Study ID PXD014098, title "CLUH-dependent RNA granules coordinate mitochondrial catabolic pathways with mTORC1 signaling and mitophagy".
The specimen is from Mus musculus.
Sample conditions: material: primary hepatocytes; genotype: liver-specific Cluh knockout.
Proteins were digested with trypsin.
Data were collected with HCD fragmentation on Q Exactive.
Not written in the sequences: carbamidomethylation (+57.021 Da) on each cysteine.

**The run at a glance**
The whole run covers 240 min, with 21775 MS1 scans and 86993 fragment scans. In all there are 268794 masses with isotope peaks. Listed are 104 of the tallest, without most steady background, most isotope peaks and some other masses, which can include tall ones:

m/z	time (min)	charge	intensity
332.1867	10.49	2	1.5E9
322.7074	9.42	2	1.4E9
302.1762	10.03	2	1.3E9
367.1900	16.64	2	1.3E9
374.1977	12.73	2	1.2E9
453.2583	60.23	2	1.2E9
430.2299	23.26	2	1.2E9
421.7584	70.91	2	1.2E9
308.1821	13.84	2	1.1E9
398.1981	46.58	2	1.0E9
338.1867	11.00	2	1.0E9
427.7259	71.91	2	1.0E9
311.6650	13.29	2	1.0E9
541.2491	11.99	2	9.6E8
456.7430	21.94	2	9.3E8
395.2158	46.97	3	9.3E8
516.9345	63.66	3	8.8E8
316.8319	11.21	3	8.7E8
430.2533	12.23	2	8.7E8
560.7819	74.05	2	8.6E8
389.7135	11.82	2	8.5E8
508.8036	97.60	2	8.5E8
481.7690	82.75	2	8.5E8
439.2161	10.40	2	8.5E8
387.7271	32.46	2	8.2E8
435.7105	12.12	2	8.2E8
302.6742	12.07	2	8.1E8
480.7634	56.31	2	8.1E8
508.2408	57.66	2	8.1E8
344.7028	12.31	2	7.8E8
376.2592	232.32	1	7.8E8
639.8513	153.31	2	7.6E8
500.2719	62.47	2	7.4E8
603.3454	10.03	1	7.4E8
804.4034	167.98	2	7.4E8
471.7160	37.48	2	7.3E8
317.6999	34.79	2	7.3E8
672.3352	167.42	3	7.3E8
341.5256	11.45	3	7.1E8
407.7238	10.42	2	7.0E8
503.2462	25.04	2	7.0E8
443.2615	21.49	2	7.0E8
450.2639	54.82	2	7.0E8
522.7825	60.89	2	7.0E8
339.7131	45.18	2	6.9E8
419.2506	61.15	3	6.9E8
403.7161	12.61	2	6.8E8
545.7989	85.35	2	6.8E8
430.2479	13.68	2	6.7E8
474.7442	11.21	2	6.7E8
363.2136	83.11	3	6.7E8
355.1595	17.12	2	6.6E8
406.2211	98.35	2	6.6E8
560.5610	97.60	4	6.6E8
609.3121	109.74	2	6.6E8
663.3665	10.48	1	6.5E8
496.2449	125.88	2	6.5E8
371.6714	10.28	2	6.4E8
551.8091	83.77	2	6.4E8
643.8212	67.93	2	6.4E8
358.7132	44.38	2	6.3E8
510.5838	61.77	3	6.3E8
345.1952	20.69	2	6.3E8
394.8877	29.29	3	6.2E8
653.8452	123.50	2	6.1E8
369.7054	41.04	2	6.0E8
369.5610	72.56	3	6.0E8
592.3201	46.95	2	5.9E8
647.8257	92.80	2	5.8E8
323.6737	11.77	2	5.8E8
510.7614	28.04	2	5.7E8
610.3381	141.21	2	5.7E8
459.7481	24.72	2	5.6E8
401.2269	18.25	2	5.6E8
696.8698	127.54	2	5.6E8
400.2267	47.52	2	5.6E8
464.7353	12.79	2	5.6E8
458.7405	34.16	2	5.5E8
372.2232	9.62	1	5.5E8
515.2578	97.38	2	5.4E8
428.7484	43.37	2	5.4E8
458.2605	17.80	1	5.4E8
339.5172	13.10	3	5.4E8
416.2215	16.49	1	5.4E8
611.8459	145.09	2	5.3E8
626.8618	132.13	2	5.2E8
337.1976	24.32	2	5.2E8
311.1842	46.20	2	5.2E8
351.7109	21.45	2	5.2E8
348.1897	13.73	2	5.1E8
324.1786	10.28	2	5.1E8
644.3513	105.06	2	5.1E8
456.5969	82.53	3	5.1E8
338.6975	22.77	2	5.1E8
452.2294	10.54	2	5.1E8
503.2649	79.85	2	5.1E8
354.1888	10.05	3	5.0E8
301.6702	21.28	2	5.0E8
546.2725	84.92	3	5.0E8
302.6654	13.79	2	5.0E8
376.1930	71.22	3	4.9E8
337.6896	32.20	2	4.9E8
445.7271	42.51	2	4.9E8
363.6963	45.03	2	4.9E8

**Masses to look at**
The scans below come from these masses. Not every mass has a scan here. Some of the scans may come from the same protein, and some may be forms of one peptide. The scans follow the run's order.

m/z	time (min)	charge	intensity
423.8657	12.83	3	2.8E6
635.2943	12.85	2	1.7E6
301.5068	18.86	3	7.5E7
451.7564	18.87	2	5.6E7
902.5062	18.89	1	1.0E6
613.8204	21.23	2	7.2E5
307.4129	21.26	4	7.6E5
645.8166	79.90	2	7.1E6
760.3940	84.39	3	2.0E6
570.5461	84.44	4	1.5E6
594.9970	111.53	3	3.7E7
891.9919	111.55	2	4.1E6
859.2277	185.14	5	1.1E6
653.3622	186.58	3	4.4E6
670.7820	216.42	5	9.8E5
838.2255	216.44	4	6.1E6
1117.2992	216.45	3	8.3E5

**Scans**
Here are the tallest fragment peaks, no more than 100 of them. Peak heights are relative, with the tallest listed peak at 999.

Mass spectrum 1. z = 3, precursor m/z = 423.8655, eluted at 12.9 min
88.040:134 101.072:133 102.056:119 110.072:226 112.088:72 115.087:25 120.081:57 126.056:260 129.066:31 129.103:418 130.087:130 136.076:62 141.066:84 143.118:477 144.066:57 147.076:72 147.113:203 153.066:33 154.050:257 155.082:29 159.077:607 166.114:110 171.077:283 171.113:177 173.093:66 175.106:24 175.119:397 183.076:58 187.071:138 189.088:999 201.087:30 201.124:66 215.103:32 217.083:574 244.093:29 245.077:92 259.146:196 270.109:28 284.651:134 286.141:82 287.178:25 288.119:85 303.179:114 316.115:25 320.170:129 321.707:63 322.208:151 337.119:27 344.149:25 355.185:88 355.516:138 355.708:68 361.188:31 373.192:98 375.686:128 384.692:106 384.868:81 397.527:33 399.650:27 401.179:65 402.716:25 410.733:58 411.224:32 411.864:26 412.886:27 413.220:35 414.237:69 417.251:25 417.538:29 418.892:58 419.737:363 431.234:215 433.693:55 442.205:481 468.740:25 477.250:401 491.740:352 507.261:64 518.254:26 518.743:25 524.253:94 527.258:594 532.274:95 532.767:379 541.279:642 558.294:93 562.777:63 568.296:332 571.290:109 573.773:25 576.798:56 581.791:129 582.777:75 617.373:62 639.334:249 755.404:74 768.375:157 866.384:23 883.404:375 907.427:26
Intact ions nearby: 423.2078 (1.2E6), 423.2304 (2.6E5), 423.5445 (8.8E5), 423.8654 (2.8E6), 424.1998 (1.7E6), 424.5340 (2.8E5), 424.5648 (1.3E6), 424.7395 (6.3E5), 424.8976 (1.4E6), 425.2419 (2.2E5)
Sequence: SEAVDEAHQQR
Confidence: firm
From: H-2 class I histocompatibility antigen, D-37 alpha chain (H2-T23, P06339)
Assigned peaks: {"Imm-D": 88.040, "Imm-Q": 101.072, "Imm-E": 102.056, "Imm-H": 110.072, "Imm-R-NH3": 112.088, "internal AV-CO": 143.118, "internal AV": 171.113, "internal EA-CO": 173.093, "y1": 175.119, "internal EA-H2O": 183.076, "a2": 189.088, "internal EA": 201.087, "internal VD": 215.103, "b2": 217.083, "internal DE": 245.077, "b3-H2O": 270.109, "y4++": 284.651, "internal AVD": 286.141, "b3": 288.119, "y2": 303.179, "internal DEA": 316.115, "y5++": 320.170, "internal VDE": 344.149, "y6-H2O++": 375.686, "y6++": 384.692, "y3": 431.234, "y7-NH3++": 433.693, "y7++": 442.205, "y8++": 491.740, "y9-H2O++": 518.254, "y9-NH3++": 518.743, "y9++": 527.258, "y4": 568.296, "y10-H2O++": 582.777, "y5": 639.334, "y6": 768.375, "y7-NH3": 866.384, "y7": 883.404}

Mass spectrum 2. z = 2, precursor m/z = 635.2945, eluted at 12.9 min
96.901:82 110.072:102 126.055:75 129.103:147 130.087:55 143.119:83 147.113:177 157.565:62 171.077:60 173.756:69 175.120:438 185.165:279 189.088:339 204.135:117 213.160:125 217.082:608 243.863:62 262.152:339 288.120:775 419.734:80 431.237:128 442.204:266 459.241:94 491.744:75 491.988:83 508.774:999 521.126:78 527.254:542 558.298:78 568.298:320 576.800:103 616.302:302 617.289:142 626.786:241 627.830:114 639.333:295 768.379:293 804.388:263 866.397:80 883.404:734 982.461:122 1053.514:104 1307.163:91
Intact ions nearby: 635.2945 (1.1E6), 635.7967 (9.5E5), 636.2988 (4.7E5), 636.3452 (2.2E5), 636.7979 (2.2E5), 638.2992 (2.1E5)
The same neutral mass as scan 1, at another charge and at about the same time. Recurring here: scan 1's y3, y4, y5, y6, y7, y7++, y8++ and y9++.
Sequence: SEAVDEAHQQR
Confidence: firm
From: H-2 class I histocompatibility antigen, D-37 alpha chain (H2-T23, P06339)
Assigned peaks: {"Imm-H": 110.072, "y1": 175.120, "a2": 189.088, "b2": 217.082, "b3": 288.120, "y3": 431.237, "y7++": 442.204, "y8++": 491.744, "y9++": 527.254, "y4": 568.298, "prec-NH3++": 626.786, "y5": 639.333, "y6": 768.379, "y7": 883.404, "y8": 982.461, "y9": 1053.514}

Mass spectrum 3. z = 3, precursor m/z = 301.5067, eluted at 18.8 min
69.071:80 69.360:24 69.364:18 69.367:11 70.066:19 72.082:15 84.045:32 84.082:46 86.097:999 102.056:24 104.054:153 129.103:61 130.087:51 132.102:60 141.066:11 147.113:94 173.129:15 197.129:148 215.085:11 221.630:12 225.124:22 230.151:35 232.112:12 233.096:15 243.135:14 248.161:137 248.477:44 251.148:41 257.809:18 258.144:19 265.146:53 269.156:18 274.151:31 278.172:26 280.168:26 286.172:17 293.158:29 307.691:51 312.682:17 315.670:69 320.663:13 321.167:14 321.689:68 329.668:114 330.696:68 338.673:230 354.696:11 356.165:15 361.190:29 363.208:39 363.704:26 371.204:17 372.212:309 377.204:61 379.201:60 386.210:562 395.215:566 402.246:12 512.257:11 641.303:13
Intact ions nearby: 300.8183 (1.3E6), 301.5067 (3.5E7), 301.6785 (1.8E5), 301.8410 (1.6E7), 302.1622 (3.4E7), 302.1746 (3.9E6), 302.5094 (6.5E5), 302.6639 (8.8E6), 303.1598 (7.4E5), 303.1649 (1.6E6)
Sequence: IERRSEL
Confidence: firm
From: Peptidyl-prolyl cis-trans isomerase FKBP2 (Fkbp2, P45878)
Assigned peaks: {"Imm-E-H2O": 84.045, "Imm-L/I": 86.097, "Imm-E": 102.056, "y1": 132.102, "b2-H2O": 225.124, "b2": 243.135, "b4++": 278.172, "b5-H2O++": 312.682, "b5++": 321.689, "y5++": 330.696, "b6-H2O++": 377.204, "b6++": 386.210, "y6++": 395.215}

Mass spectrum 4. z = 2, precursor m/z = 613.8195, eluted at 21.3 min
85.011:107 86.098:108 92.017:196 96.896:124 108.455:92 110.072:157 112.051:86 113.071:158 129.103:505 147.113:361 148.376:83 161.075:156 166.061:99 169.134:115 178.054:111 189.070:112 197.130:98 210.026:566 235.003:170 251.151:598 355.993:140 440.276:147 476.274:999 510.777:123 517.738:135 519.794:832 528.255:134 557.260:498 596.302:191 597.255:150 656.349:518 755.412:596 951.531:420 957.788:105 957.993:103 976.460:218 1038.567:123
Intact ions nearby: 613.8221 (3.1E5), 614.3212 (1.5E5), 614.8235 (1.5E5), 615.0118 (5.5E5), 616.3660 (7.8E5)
Sequence: GMSPVVSEHRK
Confidence: firm
From: Ataxin-2 (Atxn2, O70305)
Assigned peaks: {"Imm-H": 110.072, "y1-H2O": 129.103, "y1": 147.113, "a2": 161.075, "internal PV-CO": 169.134, "b2": 189.070, "internal PV": 197.130, "y3": 440.276, "y8++": 476.274, "y9-H2O++": 510.777, "y9++": 519.794, "y5": 656.349, "y6": 755.412, "y8": 951.531, "y9": 1038.567}

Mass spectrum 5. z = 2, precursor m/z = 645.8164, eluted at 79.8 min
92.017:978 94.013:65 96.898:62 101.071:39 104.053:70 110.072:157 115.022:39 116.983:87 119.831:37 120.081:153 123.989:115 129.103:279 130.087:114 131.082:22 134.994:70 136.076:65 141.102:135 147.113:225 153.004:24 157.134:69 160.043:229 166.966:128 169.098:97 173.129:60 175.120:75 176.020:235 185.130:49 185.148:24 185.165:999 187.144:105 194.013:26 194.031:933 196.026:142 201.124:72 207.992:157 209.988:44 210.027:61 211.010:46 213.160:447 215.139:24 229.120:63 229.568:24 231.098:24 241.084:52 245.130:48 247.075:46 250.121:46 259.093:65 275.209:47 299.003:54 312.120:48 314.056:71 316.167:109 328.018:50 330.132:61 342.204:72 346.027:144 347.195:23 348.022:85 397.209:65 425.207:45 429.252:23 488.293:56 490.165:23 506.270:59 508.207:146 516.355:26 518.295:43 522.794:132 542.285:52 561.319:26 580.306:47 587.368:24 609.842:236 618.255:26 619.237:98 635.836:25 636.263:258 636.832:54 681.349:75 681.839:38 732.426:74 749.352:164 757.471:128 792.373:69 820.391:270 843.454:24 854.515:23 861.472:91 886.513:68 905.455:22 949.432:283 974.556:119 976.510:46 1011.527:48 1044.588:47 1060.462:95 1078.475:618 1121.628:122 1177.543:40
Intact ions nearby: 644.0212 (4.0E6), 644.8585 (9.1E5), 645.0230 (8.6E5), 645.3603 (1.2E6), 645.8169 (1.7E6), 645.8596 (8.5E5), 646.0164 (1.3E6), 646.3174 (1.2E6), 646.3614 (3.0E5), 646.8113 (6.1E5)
Sequence: LVESDSDVNANK
Confidence: speculative
From: Neuron navigator 1 (Nav1, Q8CH77), if the peptide is right
Assigned peaks: {"y1-H2O": 129.103, "y1-NH3": 130.087, "y1": 147.113, "a2": 185.165, "b2": 213.160, "b3": 342.204, "y9": 949.432, "y10-H2O": 1060.462, "y10": 1078.475, "y11": 1177.543}

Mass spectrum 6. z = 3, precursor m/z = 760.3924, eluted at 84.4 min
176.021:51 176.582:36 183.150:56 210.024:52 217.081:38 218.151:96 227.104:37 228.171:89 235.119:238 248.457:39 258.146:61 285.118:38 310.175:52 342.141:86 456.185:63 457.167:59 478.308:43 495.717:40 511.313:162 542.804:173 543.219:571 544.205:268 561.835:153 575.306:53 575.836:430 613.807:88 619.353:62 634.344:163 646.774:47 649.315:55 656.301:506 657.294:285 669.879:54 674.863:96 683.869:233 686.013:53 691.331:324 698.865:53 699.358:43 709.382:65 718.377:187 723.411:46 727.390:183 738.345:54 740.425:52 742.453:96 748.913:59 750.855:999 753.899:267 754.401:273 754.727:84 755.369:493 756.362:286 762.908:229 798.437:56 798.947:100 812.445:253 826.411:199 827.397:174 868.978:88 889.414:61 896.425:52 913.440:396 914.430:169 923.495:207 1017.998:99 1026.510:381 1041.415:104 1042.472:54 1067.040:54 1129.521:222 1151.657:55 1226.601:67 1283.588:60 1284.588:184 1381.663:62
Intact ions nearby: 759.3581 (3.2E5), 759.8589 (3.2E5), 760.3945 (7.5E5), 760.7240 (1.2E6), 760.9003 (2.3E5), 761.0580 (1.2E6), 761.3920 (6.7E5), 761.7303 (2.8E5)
Sequence: KVPRLPATSAESESAVISNGEH
Confidence: firm
From: Hydroxymethylglutaryl-CoA synthase, cytoplasmic (Hmgcs1, Q8JZK9)
Assigned peaks: {"internal ES": 217.081, "b2": 228.171, "internal SAV": 258.146, "y2": 285.118, "y3": 342.141, "y4": 456.185, "b10++": 511.313, "y5": 543.219, "b11++": 575.836, "b12++": 619.353, "y6": 656.301, "b13-H2O++": 674.863, "b13++": 683.869, "b14-H2O++": 718.377, "b14++": 727.390, "y7-NH3": 738.345, "b15-H2O++": 753.899, "prec-H2O+++": 754.401, "prec-NH3+++": 754.727, "y7": 755.369, "b15++": 762.908, "b16++": 812.445, "y8": 826.411, "b17++": 868.978, "y9-NH3": 896.425, "y9": 913.440, "y20-NH3++": 1017.998, "y20++": 1026.510, "y10": 1042.472, "y21-H2O++": 1067.040, "y11": 1129.521}

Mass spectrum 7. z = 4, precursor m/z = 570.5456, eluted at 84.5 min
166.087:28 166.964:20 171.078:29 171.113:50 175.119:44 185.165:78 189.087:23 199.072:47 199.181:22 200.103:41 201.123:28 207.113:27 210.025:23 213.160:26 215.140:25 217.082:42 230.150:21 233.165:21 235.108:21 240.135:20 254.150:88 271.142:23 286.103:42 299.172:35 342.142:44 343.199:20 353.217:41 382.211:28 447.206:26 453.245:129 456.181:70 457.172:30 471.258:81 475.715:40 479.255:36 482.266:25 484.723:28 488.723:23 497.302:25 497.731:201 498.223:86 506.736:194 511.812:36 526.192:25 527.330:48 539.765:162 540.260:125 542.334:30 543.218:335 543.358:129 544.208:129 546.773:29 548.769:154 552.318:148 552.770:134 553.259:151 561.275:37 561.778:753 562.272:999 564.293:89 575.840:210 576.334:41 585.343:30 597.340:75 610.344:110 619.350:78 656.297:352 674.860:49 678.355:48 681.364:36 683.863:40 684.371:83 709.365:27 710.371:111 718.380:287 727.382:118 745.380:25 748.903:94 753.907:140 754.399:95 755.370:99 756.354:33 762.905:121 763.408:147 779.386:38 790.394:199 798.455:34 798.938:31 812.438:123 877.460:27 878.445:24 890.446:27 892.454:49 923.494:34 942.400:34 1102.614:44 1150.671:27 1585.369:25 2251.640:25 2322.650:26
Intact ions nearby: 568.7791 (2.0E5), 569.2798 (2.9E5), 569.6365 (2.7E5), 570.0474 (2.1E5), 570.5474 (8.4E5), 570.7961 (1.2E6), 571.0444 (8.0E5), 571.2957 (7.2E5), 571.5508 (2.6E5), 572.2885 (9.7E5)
The same neutral mass as scan 6, at another charge and at about the same time. The peaks in common include that scan's b14++, b15++, b16++, y3, y4, y5, y6 and y7.
Sequence: KVPRLPATSAESESAVISNGEH
Confidence: good
From: Hydroxymethylglutaryl-CoA synthase, cytoplasmic (Hmgcs1, Q8JZK9)
Assigned peaks: {"y3": 342.142, "y4": 456.181, "y5-NH3": 526.192, "y5": 543.218, "b11++": 575.840, "b12-H2O++": 610.344, "b12++": 619.350, "y6": 656.297, "b13-H2O++": 674.860, "b13++": 683.863, "b14-H2O++": 718.380, "b14++": 727.382, "b15-H2O++": 753.907, "b15-NH3++": 754.399, "y7": 755.370, "b15++": 762.905, "b15++ isotope": 763.408, "b16++": 812.438, "b11": 1150.671}

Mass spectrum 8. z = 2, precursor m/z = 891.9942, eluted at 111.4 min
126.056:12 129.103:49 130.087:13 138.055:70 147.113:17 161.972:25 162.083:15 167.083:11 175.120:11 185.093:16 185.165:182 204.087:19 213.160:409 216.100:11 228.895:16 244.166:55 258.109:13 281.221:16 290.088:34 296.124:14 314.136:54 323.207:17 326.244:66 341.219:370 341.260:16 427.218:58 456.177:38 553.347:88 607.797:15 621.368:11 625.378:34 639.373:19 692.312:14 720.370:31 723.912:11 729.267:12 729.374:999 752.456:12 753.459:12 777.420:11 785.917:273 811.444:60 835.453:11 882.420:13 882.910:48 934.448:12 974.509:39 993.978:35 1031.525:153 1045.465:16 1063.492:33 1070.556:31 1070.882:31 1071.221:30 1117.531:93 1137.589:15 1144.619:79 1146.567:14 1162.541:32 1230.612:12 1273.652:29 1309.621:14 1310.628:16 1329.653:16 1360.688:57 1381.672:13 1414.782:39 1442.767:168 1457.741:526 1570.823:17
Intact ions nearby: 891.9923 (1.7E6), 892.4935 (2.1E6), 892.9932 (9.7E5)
Sequence: LVIPSELGYGERGAPPK
Confidence: firm
From: Peptidyl-prolyl cis-trans isomerase FKBP2 (Fkbp2, P45878)
Assigned peaks: {"y1-H2O": 129.103, "y1-NH3": 130.087, "y1": 147.113, "internal PS-H2O": 167.083, "internal PS": 185.093, "a2": 185.165, "b2": 213.160, "y2": 244.166, "internal PSE-H2O": 296.124, "internal PSE": 314.136, "y3-H2O": 323.207, "b3": 326.244, "y3": 341.219, "internal IPSE": 427.218, "y6": 625.378, "b6": 639.373, "y14-H2O++": 720.370, "y14++": 729.374, "b7": 752.456, "y15++": 785.917, "y8": 811.444, "y16++": 835.453, "y9": 974.509, "y10": 1031.525, "y11": 1144.619, "y12": 1273.652, "y13": 1360.688, "b14": 1442.767, "y14": 1457.741, "y15": 1570.823}

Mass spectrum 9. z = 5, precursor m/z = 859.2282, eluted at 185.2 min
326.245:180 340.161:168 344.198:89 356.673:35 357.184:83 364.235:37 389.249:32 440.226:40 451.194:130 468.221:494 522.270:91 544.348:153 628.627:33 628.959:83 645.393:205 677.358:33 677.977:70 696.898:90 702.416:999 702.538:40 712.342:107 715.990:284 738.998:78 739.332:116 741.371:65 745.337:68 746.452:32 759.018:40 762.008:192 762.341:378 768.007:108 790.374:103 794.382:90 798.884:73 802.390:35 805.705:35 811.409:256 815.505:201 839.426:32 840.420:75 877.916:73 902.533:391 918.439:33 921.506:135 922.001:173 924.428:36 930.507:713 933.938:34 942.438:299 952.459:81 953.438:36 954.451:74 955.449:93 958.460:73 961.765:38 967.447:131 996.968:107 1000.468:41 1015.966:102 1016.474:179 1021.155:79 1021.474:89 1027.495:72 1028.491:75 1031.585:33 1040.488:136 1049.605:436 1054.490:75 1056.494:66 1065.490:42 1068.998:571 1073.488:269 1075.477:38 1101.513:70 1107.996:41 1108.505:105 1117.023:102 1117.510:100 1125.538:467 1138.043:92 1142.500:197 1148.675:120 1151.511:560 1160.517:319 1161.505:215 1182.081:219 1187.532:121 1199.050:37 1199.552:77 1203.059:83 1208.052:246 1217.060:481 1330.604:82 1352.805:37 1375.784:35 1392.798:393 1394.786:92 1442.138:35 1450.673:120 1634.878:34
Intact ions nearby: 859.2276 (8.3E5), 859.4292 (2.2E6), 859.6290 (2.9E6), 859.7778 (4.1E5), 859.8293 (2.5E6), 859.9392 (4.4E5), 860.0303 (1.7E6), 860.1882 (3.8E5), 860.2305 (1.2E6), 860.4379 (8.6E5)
Sequence: GDVLHMHYTGKLEDGTEFDSSLPQNQPFVFSLGTGQVIK
Confidence: firm
From: Peptidyl-prolyl cis-trans isomerase FKBP2 (Fkbp2, P45878)
Assigned peaks: {"internal PQN": 340.161, "internal PFV": 344.198, "b8-H2O++": 468.221, "b5": 522.270, "y5": 544.348, "b17+++": 628.627, "y6": 645.393, "y13++": 696.898, "y7": 702.416, "internal PQNQPF": 712.342, "b19+++": 715.990, "b13++": 741.371, "b7": 790.374, "b14++": 798.884, "y8": 815.505, "b16++": 877.916, "y9": 902.533, "y17-H2O++": 921.506, "y17-NH3++": 922.001, "y17++": 930.507, "b17-NH3++": 933.938, "b17++": 942.438, "b8": 953.438, "b26+++": 967.447, "b18++": 1015.966, "b18++ isotope": 1016.474, "y10-H2O": 1031.585, "y10": 1049.605, "b9": 1054.490, "b19++": 1073.488, "b20-H2O++": 1107.996, "b20-NH3++": 1108.505, "y11": 1148.675, "b21-H2O++": 1151.511, "b21++": 1160.517, "b22-H2O++": 1208.052, "b22++": 1217.060, "y13-NH3": 1375.784, "y13": 1392.798, "b26-NH3++": 1442.138, "b26++": 1450.673, "y15": 1634.878}

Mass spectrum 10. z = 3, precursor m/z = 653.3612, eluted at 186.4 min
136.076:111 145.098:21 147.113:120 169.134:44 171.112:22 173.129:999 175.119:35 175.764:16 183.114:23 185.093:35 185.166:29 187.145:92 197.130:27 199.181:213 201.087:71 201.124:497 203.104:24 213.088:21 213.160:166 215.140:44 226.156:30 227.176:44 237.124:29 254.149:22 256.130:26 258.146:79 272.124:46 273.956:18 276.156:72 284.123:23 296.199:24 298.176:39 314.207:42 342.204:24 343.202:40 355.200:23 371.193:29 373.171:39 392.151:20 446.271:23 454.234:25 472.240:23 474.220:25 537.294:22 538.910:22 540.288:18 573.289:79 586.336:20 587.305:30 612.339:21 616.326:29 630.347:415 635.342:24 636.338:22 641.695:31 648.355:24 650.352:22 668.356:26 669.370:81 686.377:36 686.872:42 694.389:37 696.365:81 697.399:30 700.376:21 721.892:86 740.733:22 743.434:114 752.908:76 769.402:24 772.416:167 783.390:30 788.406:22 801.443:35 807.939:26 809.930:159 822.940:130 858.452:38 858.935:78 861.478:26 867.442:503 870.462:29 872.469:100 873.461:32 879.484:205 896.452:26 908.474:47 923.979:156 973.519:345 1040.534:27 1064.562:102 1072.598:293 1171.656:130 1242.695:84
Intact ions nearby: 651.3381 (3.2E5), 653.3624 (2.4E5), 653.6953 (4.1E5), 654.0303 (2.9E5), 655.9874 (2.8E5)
Sequence: none found

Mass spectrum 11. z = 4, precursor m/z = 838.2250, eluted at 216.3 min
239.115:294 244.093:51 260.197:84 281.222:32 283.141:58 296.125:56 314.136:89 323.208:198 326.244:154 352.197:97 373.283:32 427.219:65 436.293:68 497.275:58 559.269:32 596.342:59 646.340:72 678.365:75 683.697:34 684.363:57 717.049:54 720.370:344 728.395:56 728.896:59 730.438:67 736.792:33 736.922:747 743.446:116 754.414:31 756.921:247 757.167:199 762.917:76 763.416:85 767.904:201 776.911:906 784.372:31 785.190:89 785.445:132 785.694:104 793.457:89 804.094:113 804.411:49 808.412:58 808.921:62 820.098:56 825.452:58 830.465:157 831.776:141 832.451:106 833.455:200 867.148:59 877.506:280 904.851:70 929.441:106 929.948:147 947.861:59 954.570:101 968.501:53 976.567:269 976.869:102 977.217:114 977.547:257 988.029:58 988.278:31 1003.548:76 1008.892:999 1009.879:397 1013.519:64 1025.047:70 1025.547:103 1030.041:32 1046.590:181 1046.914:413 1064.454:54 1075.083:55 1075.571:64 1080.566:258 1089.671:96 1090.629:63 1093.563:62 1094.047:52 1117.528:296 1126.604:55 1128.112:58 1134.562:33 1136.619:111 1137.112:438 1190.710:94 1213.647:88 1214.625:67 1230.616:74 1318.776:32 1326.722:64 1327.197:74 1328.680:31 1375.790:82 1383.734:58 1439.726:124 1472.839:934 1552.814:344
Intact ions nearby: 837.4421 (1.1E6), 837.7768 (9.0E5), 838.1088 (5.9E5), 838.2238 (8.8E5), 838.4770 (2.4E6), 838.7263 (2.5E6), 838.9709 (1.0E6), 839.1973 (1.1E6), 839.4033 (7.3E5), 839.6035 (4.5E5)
Sequence: LVIPSELGYGERGAPPKIPGGATLVFEVELLK
Confidence: good
From: Peptidyl-prolyl cis-trans isomerase FKBP2 (Fkbp2, P45878)
Assigned peaks: {"y2": 260.197, "internal PGGA": 283.141, "internal PSE-H2O": 296.125, "internal PSE": 314.136, "internal PPK": 323.208, "b3": 326.244, "y3": 373.283, "internal IPSE": 427.219, "internal PPKI": 436.293, "internal PGGATL": 497.275, "y6": 730.438, "y14++": 736.922, "b23+++": 754.414, "y29++++": 756.921, "y29++++ isotope": 757.167, "y30++++": 785.190, "y30++++ isotope": 785.445, "y30++++ 2nd isotope": 785.694, "y15++": 793.457, "y7": 877.506, "y18++": 954.570, "y8": 976.567, "y29+++": 1008.892, "y30+++": 1046.590, "y9": 1089.671, "y10": 1190.710, "y12": 1318.776, "y13": 1375.790, "y14": 1472.839}

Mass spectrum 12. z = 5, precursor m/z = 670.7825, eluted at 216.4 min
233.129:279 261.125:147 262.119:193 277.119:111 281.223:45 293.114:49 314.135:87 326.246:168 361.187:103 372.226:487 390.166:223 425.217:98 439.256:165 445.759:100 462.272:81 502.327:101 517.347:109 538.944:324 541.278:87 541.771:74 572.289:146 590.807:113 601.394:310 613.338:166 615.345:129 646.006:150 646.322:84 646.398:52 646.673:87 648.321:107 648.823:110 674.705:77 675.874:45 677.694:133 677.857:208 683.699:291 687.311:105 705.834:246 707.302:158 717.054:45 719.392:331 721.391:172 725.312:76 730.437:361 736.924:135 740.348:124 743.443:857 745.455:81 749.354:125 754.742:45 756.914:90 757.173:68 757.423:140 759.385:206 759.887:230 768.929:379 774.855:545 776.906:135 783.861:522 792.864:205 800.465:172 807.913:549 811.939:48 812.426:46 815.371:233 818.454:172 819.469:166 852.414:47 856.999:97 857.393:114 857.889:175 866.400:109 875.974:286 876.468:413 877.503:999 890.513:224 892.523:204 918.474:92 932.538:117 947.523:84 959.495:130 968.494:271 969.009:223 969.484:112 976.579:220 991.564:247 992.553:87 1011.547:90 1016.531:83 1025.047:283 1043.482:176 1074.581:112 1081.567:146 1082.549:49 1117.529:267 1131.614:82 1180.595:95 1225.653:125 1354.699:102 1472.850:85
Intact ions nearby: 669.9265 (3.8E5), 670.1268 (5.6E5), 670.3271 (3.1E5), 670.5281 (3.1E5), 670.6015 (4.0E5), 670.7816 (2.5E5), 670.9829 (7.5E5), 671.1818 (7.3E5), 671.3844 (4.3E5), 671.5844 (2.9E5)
Same neutral mass as scan 11, at another charge and at about the same time. Recurring here: scan 11's b3, y6, y7, y8, y14 and y14++.
Sequence: LVIPSELGYGERGAPPKIPGGATLVFEVELLK
Confidence: good
From: Peptidyl-prolyl cis-trans isomerase FKBP2 (Fkbp2, P45878)
Assigned peaks: {"b3": 326.246, "y7++": 439.256, "y4": 502.327, "y5": 601.394, "b13-NH3++": 677.857, "y6": 730.437, "y14++": 736.924, "y7": 877.503, "y27+++": 947.523, "y8": 976.579, "b10-H2O": 1011.547, "b13-NH3": 1354.699, "y14": 1472.850}

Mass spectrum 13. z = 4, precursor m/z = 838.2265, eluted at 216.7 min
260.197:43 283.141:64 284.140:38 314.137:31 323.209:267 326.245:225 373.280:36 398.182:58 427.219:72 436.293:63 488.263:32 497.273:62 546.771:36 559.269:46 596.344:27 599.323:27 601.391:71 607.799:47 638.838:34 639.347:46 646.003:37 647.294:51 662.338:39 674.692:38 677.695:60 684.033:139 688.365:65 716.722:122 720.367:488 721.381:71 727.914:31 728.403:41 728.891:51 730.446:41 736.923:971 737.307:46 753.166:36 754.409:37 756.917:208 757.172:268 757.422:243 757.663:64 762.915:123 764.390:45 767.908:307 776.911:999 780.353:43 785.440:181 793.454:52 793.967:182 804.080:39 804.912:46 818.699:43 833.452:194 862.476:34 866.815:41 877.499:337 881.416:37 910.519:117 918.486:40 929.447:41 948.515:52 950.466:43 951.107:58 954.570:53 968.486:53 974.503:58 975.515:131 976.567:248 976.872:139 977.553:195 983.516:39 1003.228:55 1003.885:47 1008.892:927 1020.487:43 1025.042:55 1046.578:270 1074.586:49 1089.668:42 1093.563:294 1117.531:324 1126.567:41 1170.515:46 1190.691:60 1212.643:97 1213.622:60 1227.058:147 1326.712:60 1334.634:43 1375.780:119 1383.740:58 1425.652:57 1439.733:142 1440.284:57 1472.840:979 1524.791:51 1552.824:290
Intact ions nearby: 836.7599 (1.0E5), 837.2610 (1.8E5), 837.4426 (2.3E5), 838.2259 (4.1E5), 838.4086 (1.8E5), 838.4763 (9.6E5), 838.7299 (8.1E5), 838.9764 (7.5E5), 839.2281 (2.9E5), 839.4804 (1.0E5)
The same neutral mass as scan 12, in a different charge state and at about the same time. Shared peaks include that scan's b3, y5, y6, y7, y8, y14 and y14++.
Sequence: LVIPSELGYGERGAPPKIPGGATLVFEVELLK
Confidence: good
From: Peptidyl-prolyl cis-trans isomerase FKBP2 (Fkbp2, P45878)
Assigned peaks: {"y2": 260.197, "internal PGGA": 283.141, "internal PSE": 314.137, "internal PPK": 323.209, "b3": 326.245, "y3": 373.280, "internal IPSE": 427.219, "internal PPKI": 436.293, "internal PGGATL": 497.273, "y5": 601.391, "y14-H2O++": 727.914, "y14-NH3++": 728.403, "y6": 730.446, "y14++": 736.923, "b23+++": 754.409, "y29++++": 756.917, "y29++++ isotope": 757.172, "y29++++ 2nd isotope": 757.422, "y15++": 793.454, "y25+++": 866.815, "y7": 877.499, "y18++": 954.570, "y8": 976.567, "y29+++": 1008.892, "y30+++": 1046.578, "y9": 1089.668, "y10": 1190.691, "y13": 1375.780, "y14": 1472.840}

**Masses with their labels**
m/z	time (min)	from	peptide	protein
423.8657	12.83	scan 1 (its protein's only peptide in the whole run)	SEAVDEAHQQR	H2-T23 (rests on one peptide)
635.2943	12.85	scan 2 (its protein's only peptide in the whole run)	SEAVDEAHQQR	H2-T23 (rests on one peptide)
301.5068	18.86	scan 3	IERRSEL	Fkbp2
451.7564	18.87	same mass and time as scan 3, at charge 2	IERRSEL	Fkbp2
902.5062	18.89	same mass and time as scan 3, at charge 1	IERRSEL	Fkbp2
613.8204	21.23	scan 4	GMSPVVSEHRK	Atxn2
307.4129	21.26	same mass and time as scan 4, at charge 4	GMSPVVSEHRK	Atxn2
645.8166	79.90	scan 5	LVESDSDVNANK (only a guess)	Nav1, if the peptide is right
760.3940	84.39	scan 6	KVPRLPATSAESESAVISNGEH	Hmgcs1
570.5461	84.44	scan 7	KVPRLPATSAESESAVISNGEH	Hmgcs1
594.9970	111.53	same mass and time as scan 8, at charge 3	LVIPSELGYGERGAPPK	Fkbp2
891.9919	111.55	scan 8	LVIPSELGYGERGAPPK	Fkbp2
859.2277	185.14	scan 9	GDVLHMHYTGKLEDGTEFDSSLPQNQPFVFSLGTGQVIK	Fkbp2
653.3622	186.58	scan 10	unlabelled	-
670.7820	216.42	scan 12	LVIPSELGYGERGAPPKIPGGATLVFEVELLK	Fkbp2
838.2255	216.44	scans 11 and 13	LVIPSELGYGERGAPPKIPGGATLVFEVELLK	Fkbp2
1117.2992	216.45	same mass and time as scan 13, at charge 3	LVIPSELGYGERGAPPKIPGGATLVFEVELLK	Fkbp2

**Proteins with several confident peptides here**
- Scans 3, 8, 9, 11, 12 and 13: 4 peptides of Peptidyl-prolyl cis-trans isomerase FKBP2 (Fkbp2, P45878). These scans cover residues 47-85 and 102-140 of its 140 residues.